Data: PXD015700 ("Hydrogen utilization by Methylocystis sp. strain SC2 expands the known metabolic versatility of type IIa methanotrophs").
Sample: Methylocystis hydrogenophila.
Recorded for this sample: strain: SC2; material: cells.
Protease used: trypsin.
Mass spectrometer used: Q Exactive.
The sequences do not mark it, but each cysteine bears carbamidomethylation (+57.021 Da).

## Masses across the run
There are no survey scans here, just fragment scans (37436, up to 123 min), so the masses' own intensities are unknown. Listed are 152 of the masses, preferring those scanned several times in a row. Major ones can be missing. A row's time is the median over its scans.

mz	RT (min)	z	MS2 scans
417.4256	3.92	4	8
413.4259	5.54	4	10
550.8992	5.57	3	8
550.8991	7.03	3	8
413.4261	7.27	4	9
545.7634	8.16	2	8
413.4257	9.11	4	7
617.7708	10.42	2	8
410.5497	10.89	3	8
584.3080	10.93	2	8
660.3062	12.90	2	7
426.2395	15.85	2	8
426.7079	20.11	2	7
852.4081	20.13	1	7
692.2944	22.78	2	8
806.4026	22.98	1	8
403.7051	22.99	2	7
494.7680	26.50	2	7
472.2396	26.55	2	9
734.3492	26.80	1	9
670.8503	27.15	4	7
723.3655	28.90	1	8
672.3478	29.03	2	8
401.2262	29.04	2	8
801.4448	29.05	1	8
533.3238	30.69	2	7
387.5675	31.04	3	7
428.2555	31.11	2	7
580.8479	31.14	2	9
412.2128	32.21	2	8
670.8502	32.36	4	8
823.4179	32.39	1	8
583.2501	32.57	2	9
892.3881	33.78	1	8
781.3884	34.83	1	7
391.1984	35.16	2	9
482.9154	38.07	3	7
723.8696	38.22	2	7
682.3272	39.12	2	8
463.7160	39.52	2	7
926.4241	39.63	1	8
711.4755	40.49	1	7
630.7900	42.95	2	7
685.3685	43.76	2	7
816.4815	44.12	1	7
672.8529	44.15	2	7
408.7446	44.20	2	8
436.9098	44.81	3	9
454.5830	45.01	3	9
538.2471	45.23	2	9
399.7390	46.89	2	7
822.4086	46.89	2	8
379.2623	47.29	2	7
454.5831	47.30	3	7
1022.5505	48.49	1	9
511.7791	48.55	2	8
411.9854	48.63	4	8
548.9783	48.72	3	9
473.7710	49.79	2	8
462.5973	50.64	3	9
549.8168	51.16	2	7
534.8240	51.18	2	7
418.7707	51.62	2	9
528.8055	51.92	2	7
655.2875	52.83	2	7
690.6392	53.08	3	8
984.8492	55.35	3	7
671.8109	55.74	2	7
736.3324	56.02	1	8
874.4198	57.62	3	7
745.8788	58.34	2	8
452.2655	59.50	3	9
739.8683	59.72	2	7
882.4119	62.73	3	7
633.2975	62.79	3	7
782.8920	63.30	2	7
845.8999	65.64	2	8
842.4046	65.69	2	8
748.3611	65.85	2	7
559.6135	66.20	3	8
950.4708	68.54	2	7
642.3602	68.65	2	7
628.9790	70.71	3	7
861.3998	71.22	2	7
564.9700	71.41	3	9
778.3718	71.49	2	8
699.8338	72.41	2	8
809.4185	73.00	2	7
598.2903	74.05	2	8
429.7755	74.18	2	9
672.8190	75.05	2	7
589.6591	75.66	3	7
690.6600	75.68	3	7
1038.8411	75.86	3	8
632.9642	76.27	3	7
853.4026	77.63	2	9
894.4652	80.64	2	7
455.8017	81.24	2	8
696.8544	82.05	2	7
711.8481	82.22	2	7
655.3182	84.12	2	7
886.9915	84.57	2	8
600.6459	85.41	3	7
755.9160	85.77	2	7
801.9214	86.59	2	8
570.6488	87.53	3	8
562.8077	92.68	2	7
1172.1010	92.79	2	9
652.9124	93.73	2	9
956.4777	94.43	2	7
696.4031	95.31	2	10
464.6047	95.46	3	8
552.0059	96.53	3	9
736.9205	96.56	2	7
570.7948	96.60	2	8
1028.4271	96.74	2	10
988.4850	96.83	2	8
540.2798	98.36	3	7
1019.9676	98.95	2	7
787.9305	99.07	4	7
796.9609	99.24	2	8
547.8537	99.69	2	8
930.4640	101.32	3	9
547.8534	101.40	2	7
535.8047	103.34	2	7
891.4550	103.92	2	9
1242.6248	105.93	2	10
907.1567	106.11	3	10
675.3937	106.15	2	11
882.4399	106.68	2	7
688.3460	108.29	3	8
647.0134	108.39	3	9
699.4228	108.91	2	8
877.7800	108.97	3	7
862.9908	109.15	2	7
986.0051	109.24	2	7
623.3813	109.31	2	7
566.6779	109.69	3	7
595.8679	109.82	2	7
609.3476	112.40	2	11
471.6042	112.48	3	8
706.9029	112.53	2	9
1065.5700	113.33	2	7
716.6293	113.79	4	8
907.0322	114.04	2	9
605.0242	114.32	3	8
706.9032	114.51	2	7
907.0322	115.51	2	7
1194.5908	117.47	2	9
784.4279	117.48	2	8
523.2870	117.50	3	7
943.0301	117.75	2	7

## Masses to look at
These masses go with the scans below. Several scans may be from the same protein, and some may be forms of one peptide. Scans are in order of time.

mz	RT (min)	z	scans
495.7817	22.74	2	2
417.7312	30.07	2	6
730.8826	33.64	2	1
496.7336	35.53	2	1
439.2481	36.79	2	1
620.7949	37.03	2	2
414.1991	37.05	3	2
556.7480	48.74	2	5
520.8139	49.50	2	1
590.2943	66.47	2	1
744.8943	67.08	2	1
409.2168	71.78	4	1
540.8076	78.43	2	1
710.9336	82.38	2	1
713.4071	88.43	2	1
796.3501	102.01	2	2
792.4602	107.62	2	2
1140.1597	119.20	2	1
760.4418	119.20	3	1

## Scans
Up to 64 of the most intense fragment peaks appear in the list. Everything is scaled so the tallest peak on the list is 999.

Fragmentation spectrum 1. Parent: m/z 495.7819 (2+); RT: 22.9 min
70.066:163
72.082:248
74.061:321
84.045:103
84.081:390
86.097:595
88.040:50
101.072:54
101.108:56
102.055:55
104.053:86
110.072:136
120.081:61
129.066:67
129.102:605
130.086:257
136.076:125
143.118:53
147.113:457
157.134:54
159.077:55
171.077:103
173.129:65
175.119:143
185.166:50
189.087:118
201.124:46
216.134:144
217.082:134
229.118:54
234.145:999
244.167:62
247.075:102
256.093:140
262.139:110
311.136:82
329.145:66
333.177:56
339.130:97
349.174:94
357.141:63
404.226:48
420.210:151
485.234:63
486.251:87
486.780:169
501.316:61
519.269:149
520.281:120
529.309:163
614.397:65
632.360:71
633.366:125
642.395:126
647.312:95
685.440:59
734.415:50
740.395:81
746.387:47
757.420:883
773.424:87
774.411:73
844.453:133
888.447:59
Best hit: RTASILDSK 99%
Annotated peaks:
| m/z | ion |
|---|---|
| 234.145 | y2 |
| 757.420 | b7 |
| 129.102 | y1-H2O |
| 86.097 | L/I immonium |
| 147.113 | y1 |
| 84.081 | K-NH3 immonium |
| 74.061 | T immonium |
| 130.086 | y1-NH3 |
| 486.780 | prec-H2O^2+ |
| 529.309 | b5 |
| 216.134 | y2-H2O |
| 844.453 | b8 |
| 642.395 | b6 |
| 349.174 | y3 |
| 740.395 | b7-NH3 |
| 173.129 | int(SI-CO) |
| 614.397 | a6 |
| 501.316 | a5 |
| 101.108 | K immonium |
| 159.077 | int(AS) |
| 229.118 | int(LD) |
| 88.040 | D immonium |
| 201.124 | int(SI) |

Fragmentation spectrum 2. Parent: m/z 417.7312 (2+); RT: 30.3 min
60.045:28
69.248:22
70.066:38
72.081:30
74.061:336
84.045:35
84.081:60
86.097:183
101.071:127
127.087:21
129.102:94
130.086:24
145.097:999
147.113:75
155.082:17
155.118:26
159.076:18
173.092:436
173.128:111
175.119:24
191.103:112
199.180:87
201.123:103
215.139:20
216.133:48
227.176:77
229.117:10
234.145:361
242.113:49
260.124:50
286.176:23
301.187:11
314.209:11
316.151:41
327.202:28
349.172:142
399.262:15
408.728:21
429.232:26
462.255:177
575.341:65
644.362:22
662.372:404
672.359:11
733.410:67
Compared with scan 1, this peptide measures about 156.10 Da lighter. Recurring here: scan 1's y1, y2 and y3.
Best hit: TASILDSK 99%
Annotated peaks:
| m/z | ion |
|---|---|
| 145.097 | a2 |
| 173.092 | b2 |
| 662.372 | y6 |
| 234.145 | y2 |
| 74.061 | a1 |
| 86.097 | L/I immonium |
| 462.255 | y4 |
| 349.172 | y3 |
| 173.128 | int(SI-CO) |
| 201.123 | int(SI) |
| 129.102 | y1-H2O |
| 199.180 | int(IL-CO) |
| 227.176 | int(IL) |
| 147.113 | y1 |
| 733.410 | y7 |
| 575.341 | y5 |
| 84.081 | K-NH3 immonium |
| 260.124 | b3 |
| 242.113 | b3-H2O |
| 216.133 | y2-H2O |
| 316.151 | int(LDS) |
| 60.045 | S immonium |
| 429.232 | int(SILD) |
| 130.086 | y1-NH3 |
| 644.362 | y6-H2O |
| 408.728 | prec-H2O^2+ |
| 159.076 | int(AS) |
| 155.082 | b2-H2O |
| 314.209 | int(SIL) |
| 229.117 | int(LD) |

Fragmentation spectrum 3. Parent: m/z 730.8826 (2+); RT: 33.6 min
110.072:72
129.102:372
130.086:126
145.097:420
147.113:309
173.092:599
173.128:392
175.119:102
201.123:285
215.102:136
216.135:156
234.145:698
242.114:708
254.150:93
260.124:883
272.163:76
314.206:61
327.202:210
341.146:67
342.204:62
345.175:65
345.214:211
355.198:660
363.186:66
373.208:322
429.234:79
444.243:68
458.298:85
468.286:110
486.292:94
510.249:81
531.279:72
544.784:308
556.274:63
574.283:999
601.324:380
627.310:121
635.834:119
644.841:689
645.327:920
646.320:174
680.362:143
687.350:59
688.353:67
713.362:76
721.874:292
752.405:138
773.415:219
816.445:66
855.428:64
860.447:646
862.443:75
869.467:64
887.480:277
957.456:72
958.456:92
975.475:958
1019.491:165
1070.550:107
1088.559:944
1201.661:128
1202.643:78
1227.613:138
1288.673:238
Compared with scan 2, the neutral mass is about 626.30 Da heavier. Shared peaks include that scan's b2, b3, y1 and y2. Shifted by that mass: that scan's y3 to 975.475 (y9 here), y4 to 1088.559 (y10 here), y6 to 1288.673 (y12 here).
Best hit: TASILDSKAPNESK 99%
Annotated peaks:
| m/z | ion |
|---|---|
| 574.283 | y5 |
| 975.475 | y9 |
| 1088.559 | y10 |
| 260.124 | b3 |
| 242.114 | b3-H2O |
| 234.145 | y2 |
| 644.841 | y12^2+ |
| 355.198 | b4-H2O |
| 860.447 | y8 |
| 173.092 | b2 |
| 145.097 | a2 |
| 173.128 | int(SI-CO) |
| 601.324 | b6 |
| 129.102 | y1-H2O |
| 373.208 | b4 |
| 147.113 | y1 |
| 544.784 | y10^2+ |
| 721.874 | prec-H2O^2+ |
| 201.123 | int(SI) |
| 887.480 | b9 |
| 1288.673 | y12 |
| 773.415 | y7 |
| 345.214 | a4 |
| 216.135 | y2-H2O |
| 680.362 | y13^2+ |
| 1227.613 | b12 |
| 130.086 | y1-NH3 |
| 627.310 | y6-H2O |
| 635.834 | y12-H2O^2+ |
| 468.286 | b5-H2O |
| 1070.550 | y10-H2O |
| 486.292 | b5 |
| 958.456 | y9-NH3 |
| 458.298 | a5 |
| 429.234 | int(SILD) |
| 957.456 | y9-H2O |
| 444.243 | b9^2+ |
| 341.146 | int(PNE) |
| 688.353 | b7 |
| 816.445 | b8 |
| 363.186 | y3 |
| 345.175 | y3-H2O |
| 869.467 | b9-H2O |
| 556.274 | y5-H2O |
| 342.204 | int(ILD) |
| 314.206 | int(SIL) |

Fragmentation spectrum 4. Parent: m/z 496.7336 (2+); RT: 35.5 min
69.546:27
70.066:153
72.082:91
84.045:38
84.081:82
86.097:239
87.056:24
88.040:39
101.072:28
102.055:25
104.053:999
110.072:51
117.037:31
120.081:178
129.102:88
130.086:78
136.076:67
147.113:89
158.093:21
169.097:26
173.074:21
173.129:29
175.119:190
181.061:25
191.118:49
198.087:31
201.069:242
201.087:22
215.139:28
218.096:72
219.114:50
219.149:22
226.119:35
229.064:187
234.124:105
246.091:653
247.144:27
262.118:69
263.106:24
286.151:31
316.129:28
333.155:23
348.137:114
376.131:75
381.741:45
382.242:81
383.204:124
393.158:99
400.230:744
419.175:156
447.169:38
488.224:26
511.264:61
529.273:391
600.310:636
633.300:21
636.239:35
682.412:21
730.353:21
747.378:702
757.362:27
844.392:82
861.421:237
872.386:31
Best hit: MNFAEPQR 99%
Annotated peaks:
| m/z | ion |
|---|---|
| 104.053 | M immonium |
| 400.230 | y3 |
| 747.378 | y6 |
| 246.091 | b2 |
| 600.310 | y5 |
| 529.273 | y4 |
| 861.421 | y7 |
| 175.119 | y1 |
| 229.064 | b2-NH3 |
| 120.081 | F immonium |
| 70.066 | P immonium |
| 383.204 | y3-NH3 |
| 234.124 | int(NF-CO) |
| 393.158 | b3 |
| 844.392 | y7-NH3 |
| 376.131 | b3-NH3 |
| 218.096 | a2 |
| 262.118 | int(NF) |
| 511.264 | y4-H2O |
| 219.114 | int(FA) |
| 191.118 | int(FA-CO) |
| 447.169 | b4-NH3 |
| 84.045 | E-H2O immonium |
| 226.119 | int(PQ) |
| 286.151 | y2-NH3 |
| 101.072 | Q immonium |
| 488.224 | prec-NH3^2+ |
| 102.055 | E immonium |
| 87.056 | N immonium |
| 333.155 | int(NFA) |
| 201.087 | int(AE) |
| 158.093 | y1-NH3 |
| 730.353 | y6-NH3 |

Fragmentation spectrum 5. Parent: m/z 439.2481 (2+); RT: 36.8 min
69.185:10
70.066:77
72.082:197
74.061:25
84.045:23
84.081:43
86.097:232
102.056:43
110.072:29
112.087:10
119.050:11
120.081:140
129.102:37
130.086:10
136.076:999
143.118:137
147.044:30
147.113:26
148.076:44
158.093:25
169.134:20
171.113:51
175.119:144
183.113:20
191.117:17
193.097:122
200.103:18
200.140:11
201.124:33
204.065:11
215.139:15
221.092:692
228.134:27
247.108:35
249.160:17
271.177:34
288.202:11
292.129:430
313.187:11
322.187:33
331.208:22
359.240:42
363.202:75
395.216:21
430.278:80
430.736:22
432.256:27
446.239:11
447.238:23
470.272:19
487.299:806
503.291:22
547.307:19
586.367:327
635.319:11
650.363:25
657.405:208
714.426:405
Best hit: YGAVGAALR 99%
Annotated peaks:
| m/z | ion |
|---|---|
| 136.076 | Y immonium |
| 487.299 | y5 |
| 221.092 | b2 |
| 292.129 | b3 |
| 714.426 | y8 |
| 586.367 | y6 |
| 86.097 | L/I immonium |
| 657.405 | y7 |
| 72.082 | V immonium |
| 175.119 | y1 |
| 143.118 | int(AV-CO) |
| 193.097 | a2 |
| 430.278 | y4 |
| 171.113 | int(AV) |
| 359.240 | y3 |
| 271.177 | y2-NH3 |
| 228.134 | int(GAV) |
| 158.093 | y1-NH3 |
| 430.736 | prec-NH3^2+ |
| 470.272 | y5-NH3 |
| 200.103 | int(GAA) |
| 313.187 | int(GAAL) |
| 288.202 | y2 |
| 112.087 | R-NH3 immonium |

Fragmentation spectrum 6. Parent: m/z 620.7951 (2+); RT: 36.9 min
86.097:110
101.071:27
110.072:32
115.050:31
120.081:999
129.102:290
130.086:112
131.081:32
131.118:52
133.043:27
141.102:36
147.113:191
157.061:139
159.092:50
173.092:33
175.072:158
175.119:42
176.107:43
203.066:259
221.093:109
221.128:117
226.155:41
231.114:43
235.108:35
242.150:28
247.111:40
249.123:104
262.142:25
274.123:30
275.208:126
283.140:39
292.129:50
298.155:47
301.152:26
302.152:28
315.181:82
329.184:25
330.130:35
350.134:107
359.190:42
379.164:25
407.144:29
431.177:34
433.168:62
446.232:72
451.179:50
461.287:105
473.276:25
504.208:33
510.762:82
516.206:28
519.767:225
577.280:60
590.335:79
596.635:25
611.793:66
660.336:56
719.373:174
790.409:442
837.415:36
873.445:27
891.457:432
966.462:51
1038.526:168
Best hit: unassigned

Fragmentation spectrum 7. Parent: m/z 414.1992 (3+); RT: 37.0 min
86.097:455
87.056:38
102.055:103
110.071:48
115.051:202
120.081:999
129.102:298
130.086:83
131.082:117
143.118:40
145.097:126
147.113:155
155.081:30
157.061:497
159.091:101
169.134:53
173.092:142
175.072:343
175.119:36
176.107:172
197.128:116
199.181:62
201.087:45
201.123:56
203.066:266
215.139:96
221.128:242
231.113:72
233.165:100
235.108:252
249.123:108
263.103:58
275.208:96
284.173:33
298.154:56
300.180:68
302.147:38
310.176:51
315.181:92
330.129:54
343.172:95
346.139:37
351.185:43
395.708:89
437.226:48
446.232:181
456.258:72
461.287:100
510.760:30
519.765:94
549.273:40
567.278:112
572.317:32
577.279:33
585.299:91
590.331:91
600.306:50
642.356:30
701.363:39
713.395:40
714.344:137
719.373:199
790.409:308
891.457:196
Best hit: unknown

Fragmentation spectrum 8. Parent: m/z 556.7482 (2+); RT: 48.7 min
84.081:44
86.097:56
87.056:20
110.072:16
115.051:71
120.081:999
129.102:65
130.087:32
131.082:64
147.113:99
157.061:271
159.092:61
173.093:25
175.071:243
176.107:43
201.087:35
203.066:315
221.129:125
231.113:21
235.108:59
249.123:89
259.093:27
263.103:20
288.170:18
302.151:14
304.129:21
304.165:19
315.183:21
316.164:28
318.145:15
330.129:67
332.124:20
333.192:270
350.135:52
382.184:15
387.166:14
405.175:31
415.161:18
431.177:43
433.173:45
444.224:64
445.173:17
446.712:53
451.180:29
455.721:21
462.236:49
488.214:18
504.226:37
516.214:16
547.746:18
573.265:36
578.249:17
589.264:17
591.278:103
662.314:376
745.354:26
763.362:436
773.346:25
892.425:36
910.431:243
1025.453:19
Best hit: none found

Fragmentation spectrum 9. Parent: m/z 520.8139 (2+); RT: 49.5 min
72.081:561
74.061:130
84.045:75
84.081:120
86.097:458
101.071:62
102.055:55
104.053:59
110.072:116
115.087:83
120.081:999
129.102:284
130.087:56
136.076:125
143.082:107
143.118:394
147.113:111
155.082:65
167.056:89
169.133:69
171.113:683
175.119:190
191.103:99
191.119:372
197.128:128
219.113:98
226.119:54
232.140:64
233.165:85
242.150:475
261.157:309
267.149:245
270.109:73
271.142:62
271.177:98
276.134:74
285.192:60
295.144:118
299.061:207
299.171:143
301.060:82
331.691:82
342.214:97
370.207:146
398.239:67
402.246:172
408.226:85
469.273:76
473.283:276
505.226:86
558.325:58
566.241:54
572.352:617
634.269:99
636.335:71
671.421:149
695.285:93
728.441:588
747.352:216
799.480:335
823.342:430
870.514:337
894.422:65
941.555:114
Best hit: none found

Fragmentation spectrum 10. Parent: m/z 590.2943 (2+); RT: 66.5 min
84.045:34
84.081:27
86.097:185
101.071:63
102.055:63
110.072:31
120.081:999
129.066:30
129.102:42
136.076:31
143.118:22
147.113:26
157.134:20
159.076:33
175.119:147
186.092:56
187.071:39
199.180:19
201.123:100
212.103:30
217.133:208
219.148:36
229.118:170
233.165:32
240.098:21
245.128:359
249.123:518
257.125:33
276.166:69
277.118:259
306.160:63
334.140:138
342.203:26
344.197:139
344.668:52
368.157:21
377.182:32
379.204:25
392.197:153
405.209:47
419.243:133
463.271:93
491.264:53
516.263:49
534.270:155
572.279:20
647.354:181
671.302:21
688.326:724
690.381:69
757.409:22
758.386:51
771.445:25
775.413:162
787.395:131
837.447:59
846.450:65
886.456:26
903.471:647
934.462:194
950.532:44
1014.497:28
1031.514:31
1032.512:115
Best hit: FEGAQLDIMR 99%
Annotated peaks:
| m/z | ion |
|---|---|
| 120.081 | F immonium |
| 903.471 | y8 |
| 249.123 | a2 |
| 277.118 | b2 |
| 86.097 | L/I immonium |
| 647.354 | y5 |
| 229.118 | int(LD) |
| 775.413 | y6 |
| 534.270 | y4 |
| 175.119 | y1 |
| 334.140 | b3 |
| 419.243 | y3 |
| 1032.512 | y9 |
| 201.123 | int(LD-CO) |
| 846.450 | y7 |
| 102.055 | E immonium |
| 306.160 | y2 |
| 101.071 | Q immonium |
| 758.386 | y6-NH3 |
| 516.263 | y4-H2O |
| 187.071 | int(EG) |
| 84.045 | E-H2O immonium |
| 159.076 | int(EG-CO) |
| 257.125 | int(GAQ) |
| 129.066 | int(GA) |
| 1014.497 | y9-H2O |
| 342.203 | int(LDI) |
| 379.204 | y6-H2O^2+ |
| 757.409 | y6-H2O |
Probably mixed in: FPFVPADETR [z=2] - b2 245.128, y2 276.166, b3 392.197, y3 405.209, b4 491.264, y6 688.326, y7 787.395, y8 934.462, y9 1031.514

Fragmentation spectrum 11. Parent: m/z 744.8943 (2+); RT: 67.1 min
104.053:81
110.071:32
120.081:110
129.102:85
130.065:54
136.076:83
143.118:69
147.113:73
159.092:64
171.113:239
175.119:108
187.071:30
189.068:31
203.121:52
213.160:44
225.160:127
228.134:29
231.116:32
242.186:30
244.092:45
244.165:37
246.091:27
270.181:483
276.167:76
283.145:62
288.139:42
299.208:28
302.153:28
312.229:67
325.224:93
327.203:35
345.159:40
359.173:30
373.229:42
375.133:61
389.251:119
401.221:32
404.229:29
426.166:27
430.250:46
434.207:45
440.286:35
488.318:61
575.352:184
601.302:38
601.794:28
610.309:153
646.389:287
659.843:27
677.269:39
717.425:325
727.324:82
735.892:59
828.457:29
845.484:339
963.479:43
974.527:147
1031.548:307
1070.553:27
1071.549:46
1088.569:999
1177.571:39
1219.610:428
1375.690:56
Best hit: IGVMGGEQAASVLTR 99%
Annotated peaks:
| m/z | ion |
|---|---|
| 1088.569 | y11 |
| 270.181 | b3 |
| 1219.610 | y12 |
| 845.484 | y8 |
| 717.425 | y7 |
| 1031.548 | y10 |
| 646.389 | y6 |
| 171.113 | b2 |
| 575.352 | y5 |
| 610.309 | y12^2+ |
| 974.527 | y9 |
| 389.251 | y3 |
| 175.119 | y1 |
| 104.053 | M immonium |
| 276.167 | y2 |
| 143.118 | a2 |
| 488.318 | y4 |
| 375.133 | int(MGGE) |
| 735.892 | prec-H2O^2+ |
| 1375.690 | y14 |
| 203.121 | int(VM-CO) |
| 1071.549 | y11-NH3 |
| 244.092 | int(GGE) |
| 213.160 | int(VL) |
| 288.139 | int(GVM) |
| 373.229 | a4 |
| 345.159 | int(GVMG) |
| 601.302 | y12-H2O^2+ |
| 401.221 | b4 |
| 231.116 | int(VM) |
| 189.068 | int(MG) |
| 242.186 | a3 |
| 187.071 | int(GE) |
| 828.457 | y8-NH3 |
| 601.794 | y12-NH3^2+ |
| 659.843 | y13^2+ |
| 246.091 | int(MGG) |
| 1070.553 | y11-H2O |

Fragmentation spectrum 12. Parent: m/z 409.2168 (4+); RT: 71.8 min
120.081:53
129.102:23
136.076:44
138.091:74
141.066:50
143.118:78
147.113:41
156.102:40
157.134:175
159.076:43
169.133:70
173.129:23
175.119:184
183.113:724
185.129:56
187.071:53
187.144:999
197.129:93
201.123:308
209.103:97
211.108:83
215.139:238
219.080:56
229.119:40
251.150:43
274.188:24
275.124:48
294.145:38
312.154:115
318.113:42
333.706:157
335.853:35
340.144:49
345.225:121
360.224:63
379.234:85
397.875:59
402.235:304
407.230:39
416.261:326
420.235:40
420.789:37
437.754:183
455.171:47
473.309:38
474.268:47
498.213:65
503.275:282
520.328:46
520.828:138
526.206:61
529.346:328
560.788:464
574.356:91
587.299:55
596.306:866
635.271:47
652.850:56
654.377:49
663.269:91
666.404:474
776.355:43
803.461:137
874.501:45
Best hit: EVTLADMAHHIAAVR 99%
Annotated peaks:
| m/z | ion |
|---|---|
| 187.144 | int(TL-CO) |
| 596.306 | y11^2+ |
| 666.404 | y6 |
| 560.788 | y10^2+ |
| 529.346 | y5 |
| 416.261 | y4 |
| 201.123 | a2 |
| 402.235 | y7^2+ |
| 503.275 | y9^2+ |
| 215.139 | int(TL) |
| 175.119 | y1 |
| 437.754 | y8^2+ |
| 157.134 | int(LA-CO) |
| 333.706 | y6^2+ |
| 803.461 | y7 |
| 345.225 | y3 |
| 312.154 | b3-H2O |
| 209.103 | int(AH) |
| 197.129 | int(TL-H2O) |
| 211.108 | b2-H2O |
| 397.875 | y11^3+ |
| 185.129 | int(LA) |
| 652.850 | y12^2+ |
| 587.299 | y11-H2O^2+ |
| 187.071 | int(AD) |
| 340.144 | int(MAH) |
| 275.124 | int(HH) |
| 455.171 | int(DMAH) |
| 874.501 | y8 |
| 251.150 | int(HI) |
| 159.076 | int(AD-CO) |
| 318.113 | int(ADM) |
| 229.119 | b2 |
| 335.853 | y9^3+ |
| 274.188 | y2 |

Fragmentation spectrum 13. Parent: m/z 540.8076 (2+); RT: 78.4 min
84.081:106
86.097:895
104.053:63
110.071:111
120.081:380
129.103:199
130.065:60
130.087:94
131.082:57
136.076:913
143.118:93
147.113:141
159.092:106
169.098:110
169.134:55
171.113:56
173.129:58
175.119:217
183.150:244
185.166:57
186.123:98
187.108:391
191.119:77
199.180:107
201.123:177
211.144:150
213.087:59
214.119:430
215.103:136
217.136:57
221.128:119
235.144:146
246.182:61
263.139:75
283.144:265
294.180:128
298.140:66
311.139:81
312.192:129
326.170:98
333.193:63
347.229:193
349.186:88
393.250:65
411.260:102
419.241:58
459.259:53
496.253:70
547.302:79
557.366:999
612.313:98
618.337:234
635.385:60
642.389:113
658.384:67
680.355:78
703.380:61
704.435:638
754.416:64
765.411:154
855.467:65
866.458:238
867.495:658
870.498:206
Best hit: GGVYFPLTVK 99%
Annotated peaks:
| m/z | ion |
|---|---|
| 557.366 | y5 |
| 136.076 | Y immonium |
| 86.097 | L/I immonium |
| 867.495 | y7 |
| 704.435 | y6 |
| 214.119 | b3 |
| 120.081 | F immonium |
| 283.144 | int(YF-CO) |
| 183.150 | int(PL-CO) |
| 129.103 | y1-H2O |
| 347.229 | y3 |
| 201.123 | int(TV) |
| 211.144 | int(PL) |
| 235.144 | int(VY-CO) |
| 147.113 | y1 |
| 312.192 | int(PLT) |
| 294.180 | int(PLT-H2O) |
| 84.081 | K-NH3 immonium |
| 411.260 | int(PLTV) |
| 186.123 | a3 |
| 130.087 | y1-NH3 |
| 311.139 | int(YF) |
| 263.139 | int(VY) |
| 246.182 | y2 |
| 173.129 | int(TV-CO) |
| 459.259 | int(FPLT) |

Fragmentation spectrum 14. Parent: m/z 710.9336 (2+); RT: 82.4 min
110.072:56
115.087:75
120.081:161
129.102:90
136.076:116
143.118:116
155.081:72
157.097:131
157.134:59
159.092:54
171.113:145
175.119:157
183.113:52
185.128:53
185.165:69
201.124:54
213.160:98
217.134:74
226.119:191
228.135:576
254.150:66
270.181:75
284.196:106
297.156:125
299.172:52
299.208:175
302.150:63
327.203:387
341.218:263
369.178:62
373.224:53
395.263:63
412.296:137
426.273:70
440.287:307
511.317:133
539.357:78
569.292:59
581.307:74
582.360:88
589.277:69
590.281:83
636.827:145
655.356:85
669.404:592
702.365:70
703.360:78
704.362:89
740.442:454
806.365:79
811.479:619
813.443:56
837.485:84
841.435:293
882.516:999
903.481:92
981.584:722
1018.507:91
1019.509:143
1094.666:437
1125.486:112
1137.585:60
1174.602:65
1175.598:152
Best hit: unassigned

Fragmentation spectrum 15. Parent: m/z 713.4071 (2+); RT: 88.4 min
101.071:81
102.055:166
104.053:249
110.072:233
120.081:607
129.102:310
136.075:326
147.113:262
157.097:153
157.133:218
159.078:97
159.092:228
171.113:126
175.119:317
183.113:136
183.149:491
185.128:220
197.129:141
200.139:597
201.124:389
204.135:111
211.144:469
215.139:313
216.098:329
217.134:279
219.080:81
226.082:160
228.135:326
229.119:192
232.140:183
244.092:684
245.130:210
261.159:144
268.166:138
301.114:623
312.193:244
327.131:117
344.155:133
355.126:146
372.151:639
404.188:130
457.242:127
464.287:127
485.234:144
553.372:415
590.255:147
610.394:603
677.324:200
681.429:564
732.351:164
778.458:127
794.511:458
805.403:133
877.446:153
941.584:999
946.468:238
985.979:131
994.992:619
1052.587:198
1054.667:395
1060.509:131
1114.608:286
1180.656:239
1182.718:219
Best hit: NEGAIFLAGPPLVK 99%
Annotated peaks:
| m/z | ion |
|---|---|
| 941.584 | y9 |
| 244.092 | b2 |
| 372.151 | b4 |
| 301.114 | b3 |
| 120.081 | F immonium |
| 610.394 | y6 |
| 681.429 | y7 |
| 183.149 | int(PL-CO) |
| 211.144 | int(PL) |
| 794.511 | y8 |
| 553.372 | y5 |
| 1054.667 | y10 |
| 216.098 | a2 |
| 129.102 | y1-H2O |
| 147.113 | y1 |
| 185.128 | int(AI) |
| 1182.718 | y12 |
| 157.133 | int(AI-CO) |
| 102.055 | E immonium |
| 226.082 | b2-H2O |
| 355.126 | b4-NH3 |
| 261.159 | int(IF) |
| 485.234 | b5 |
| 344.155 | a4 |
| 457.242 | a5 |

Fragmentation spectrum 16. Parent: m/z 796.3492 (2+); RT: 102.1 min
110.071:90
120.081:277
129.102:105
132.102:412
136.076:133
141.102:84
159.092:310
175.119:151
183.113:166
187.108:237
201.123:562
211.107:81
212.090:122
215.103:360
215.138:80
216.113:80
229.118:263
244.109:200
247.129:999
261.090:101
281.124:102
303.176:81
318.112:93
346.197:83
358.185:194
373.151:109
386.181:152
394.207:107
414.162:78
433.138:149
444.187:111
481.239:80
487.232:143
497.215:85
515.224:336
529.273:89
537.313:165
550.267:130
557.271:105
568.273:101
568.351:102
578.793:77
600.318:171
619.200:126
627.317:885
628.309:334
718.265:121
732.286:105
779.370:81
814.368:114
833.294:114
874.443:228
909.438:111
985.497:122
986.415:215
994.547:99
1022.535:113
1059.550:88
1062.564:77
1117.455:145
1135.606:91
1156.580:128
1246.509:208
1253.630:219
Best hit: AAGWEIGEDGMEVDL 99%
Annotated peaks:
| m/z | ion |
|---|---|
| 247.129 | y2 |
| 132.102 | y1 |
| 515.224 | b5 |
| 628.309 | b6 |
| 159.092 | W immonium |
| 229.118 | y2-H2O |
| 986.415 | b10 |
| 1246.509 | b12 |
| 358.185 | a4 |
| 386.181 | b4 |
| 433.138 | int(EDGM) |
| 1117.455 | b11 |
| 487.232 | a5 |
| 814.368 | b8 |
| 444.187 | int(AGWE) |
| 373.151 | int(GWE) |
| 318.112 | int(GME) |
| 497.215 | b5-H2O |
| 346.197 | y3 |

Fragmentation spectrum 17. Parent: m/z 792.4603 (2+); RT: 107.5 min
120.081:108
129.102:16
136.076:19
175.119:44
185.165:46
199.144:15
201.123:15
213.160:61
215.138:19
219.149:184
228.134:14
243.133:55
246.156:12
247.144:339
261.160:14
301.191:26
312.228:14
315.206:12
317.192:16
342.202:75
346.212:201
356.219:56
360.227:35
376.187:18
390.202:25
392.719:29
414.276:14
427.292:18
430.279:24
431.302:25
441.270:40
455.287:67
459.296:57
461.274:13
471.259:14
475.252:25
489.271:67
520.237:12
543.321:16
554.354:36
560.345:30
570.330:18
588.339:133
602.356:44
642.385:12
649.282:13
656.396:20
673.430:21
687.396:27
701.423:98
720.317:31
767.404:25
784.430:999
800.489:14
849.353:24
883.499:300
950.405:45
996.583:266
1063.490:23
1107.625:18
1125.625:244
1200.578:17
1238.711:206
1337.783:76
Best hit: FVVLELVPQELAAR 99%
Annotated peaks:
| m/z | ion |
|---|---|
| 784.430 | y7 |
| 247.144 | b2 |
| 883.499 | y8 |
| 996.583 | y9 |
| 1125.625 | y10 |
| 1238.711 | y11 |
| 346.212 | b3 |
| 219.149 | a2 |
| 588.339 | b5 |
| 120.081 | F immonium |
| 701.423 | b6 |
| 1337.783 | y12 |
| 342.202 | int(VLE) |
| 455.287 | int(VLEL) |
| 213.160 | int(VL) |
| 459.296 | b4 |
| 356.219 | int(LEL) |
| 243.133 | int(LE) |
| 185.165 | int(VL-CO) |
| 175.119 | y1 |
| 441.270 | int(VVLE) |
| 560.345 | a5 |
| 392.719 | y7^2+ |
| 431.302 | a4 |
| 767.404 | y7-NH3 |
| 430.279 | y4 |
| 673.430 | a6 |
| 215.138 | int(LE-CO) |
| 570.330 | b5-H2O |
| 1107.625 | y10-H2O |
| 317.192 | y3 |
| 199.144 | int(VV) |
| 800.489 | b7 |
| 312.228 | int(VVL) |
| 246.156 | y2 |

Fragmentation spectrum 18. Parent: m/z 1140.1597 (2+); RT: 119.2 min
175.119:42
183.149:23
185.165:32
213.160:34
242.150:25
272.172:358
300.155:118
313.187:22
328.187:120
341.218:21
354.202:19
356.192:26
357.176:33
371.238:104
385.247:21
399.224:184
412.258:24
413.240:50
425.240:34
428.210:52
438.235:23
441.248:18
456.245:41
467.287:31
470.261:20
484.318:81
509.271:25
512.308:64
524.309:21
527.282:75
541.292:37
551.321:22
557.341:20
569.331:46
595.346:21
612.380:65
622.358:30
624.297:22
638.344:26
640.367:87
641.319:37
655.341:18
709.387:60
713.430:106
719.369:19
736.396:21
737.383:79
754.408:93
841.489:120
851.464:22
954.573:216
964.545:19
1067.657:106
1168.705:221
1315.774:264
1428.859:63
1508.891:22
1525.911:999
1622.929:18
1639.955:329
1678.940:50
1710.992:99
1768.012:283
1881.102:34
Best hit: VLDALGANPIFTILQTQLVPR 99%
Annotated peaks:
| m/z | ion |
|---|---|
| 1525.911 | y13 |
| 272.172 | y2 |
| 1639.955 | y14 |
| 1768.012 | y16 |
| 1315.774 | y11 |
| 1168.705 | y10 |
| 954.573 | y8 |
| 399.224 | b4 |
| 841.489 | y7 |
| 328.187 | b3 |
| 300.155 | int(LDA) |
| 713.430 | y6 |
| 1067.657 | y9 |
| 371.238 | y3 |
| 1710.992 | y15 |
| 754.408 | b8 |
| 640.367 | b7 |
| 737.383 | b8-NH3 |
| 612.380 | y5 |
| 512.308 | b5 |
| 1428.859 | y12 |
| 413.240 | int(LDAL) |
| 569.331 | b6 |
| 175.119 | y1 |
| 1881.102 | y17 |
| 213.160 | b2 |
| 357.176 | int(DALG) |
| 185.165 | a2 |
| 622.358 | b7-H2O |
| 356.192 | int(LGAN) |
| 242.150 | int(LQ) |
| 1508.891 | y13-NH3 |
| 851.464 | b9 |
| 551.321 | b6-H2O |
| 313.187 | int(ALGA) |
| 341.218 | int(QLV) |
| 736.396 | b8-H2O |
| 964.545 | b10 |
| 1622.929 | y14-NH3 |

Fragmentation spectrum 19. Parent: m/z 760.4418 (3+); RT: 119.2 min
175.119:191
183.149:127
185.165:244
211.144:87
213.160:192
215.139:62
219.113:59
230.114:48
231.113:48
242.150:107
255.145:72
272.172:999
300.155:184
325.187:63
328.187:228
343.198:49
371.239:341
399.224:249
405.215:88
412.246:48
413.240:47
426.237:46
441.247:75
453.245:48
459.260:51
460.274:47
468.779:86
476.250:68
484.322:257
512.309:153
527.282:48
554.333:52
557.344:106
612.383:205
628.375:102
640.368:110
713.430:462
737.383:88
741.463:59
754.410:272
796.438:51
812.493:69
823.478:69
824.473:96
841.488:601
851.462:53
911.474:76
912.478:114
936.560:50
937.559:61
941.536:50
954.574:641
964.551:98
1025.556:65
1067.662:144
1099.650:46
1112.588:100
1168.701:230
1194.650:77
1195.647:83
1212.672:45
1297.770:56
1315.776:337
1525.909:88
The same neutral mass as scan 18, in a different charge state and at about the same time. Shared peaks include scan 18's y5, y6, y7, y8, y9, y10, y11 and y13.
Best hit: VLDALGANPIFTILQTQLVPR 99%
Annotated peaks:
| m/z | ion |
|---|---|
| 272.172 | y2 |
| 954.574 | y8 |
| 841.488 | y7 |
| 713.430 | y6 |
| 371.239 | y3 |
| 1315.776 | y11 |
| 754.410 | b8 |
| 484.322 | y4 |
| 399.224 | b4 |
| 185.165 | a2 |
| 1168.701 | y10 |
| 328.187 | b3 |
| 612.383 | y5 |
| 213.160 | b2 |
| 175.119 | y1 |
| 300.155 | int(LDA) |
| 512.309 | b5 |
| 1067.662 | y9 |
| 183.149 | int(PI-CO) |
| 640.368 | b7 |
| 242.150 | int(LQ) |
| 964.551 | b10 |
| 1525.909 | y13 |
| 737.383 | b8-NH3 |
| 211.144 | int(PI) |
| 1195.647 | b12-H2O iso1 |
| 1194.650 | b12-H2O |
| 255.145 | y2-NH3 |
| 823.478 | y7-H2O |
| 325.187 | int(NPI) |
| 215.139 | int(TI) |
| 1297.770 | y11-H2O |
| 851.462 | b9 |
| 459.260 | int(PIFT) |
| 936.560 | y8-H2O |
| 343.198 | int(LQT) |
| 412.246 | y7-H2O^2+ |
| 230.114 | int(QT) |
| 413.240 | int(LDAL) |
| 1212.672 | b12 |

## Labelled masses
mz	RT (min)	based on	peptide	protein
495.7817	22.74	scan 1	RTASILDSK	Uncharacterized protein (A0A3G8M5W6)
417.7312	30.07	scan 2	TASILDSK	Uncharacterized protein (A0A3G8M5W6)
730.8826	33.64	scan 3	TASILDSKAPNESK	Uncharacterized protein (A0A3G8M5W6)
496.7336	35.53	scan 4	MNFAEPQR	a variant or close relative of TlpA family protein disulfide reductase (A0ABX6EKR2)
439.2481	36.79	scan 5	YGAVGAALR	panB
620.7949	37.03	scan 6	not assigned	-
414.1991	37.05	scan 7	not assigned	-
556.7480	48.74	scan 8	not assigned	-
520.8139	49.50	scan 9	not assigned	-
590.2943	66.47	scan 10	FEGAQLDIMR	panB
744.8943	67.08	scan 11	IGVMGGEQAASVLTR	Methylcrotonoyl-CoA carboxylase (A0ABX6EJB0)
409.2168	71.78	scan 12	EVTLADMAHHIAAVR	panB
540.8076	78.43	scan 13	GGVYFPLTVK	Methylcrotonoyl-CoA carboxylase (A0ABX6EJB0)
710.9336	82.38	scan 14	not assigned	-
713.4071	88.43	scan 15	NEGAIFLAGPPLVK	Methylcrotonoyl-CoA carboxylase (A0ABX6EJB0)
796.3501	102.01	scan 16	AAGWEIGEDGMEVDL	pqqB
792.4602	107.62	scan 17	FVVLELVPQELAAR	a variant or close relative of panB
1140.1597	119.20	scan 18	VLDALGANPIFTILQTQLVPR	pqqB
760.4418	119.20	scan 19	VLDALGANPIFTILQTQLVPR	pqqB

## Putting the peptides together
- Scans 1, 2 and 3: 3 peptides of Uncharacterized protein (EHO51_06945, A0A3G8M5W6, Methylocystis rosea). These scans cover residues 103-117 of its 164 residues.
- Scans 5, 10, 12 and 17: 4 peptides of 3-methyl-2-oxobutanoate hydroxymethyltransferase (panB, A0ABX6ELF8, Methylocystis rosea) or of its close relatives.
- Scans 11, 13 and 15: 3 peptides of Methylcrotonoyl-CoA carboxylase (F7D13_12815, A0ABX6EJB0, Methylocystis rosea). These scans cover residues 114-123, 207-220 and 442-456 of its 535 residues.
- Scans 16, 18 and 19: 2 peptides of Coenzyme PQQ synthesis protein B (pqqB, A0ABX6ELL0, Methylocystis rosea). These scans cover residues 116-136 and 295-309 of its 309 residues.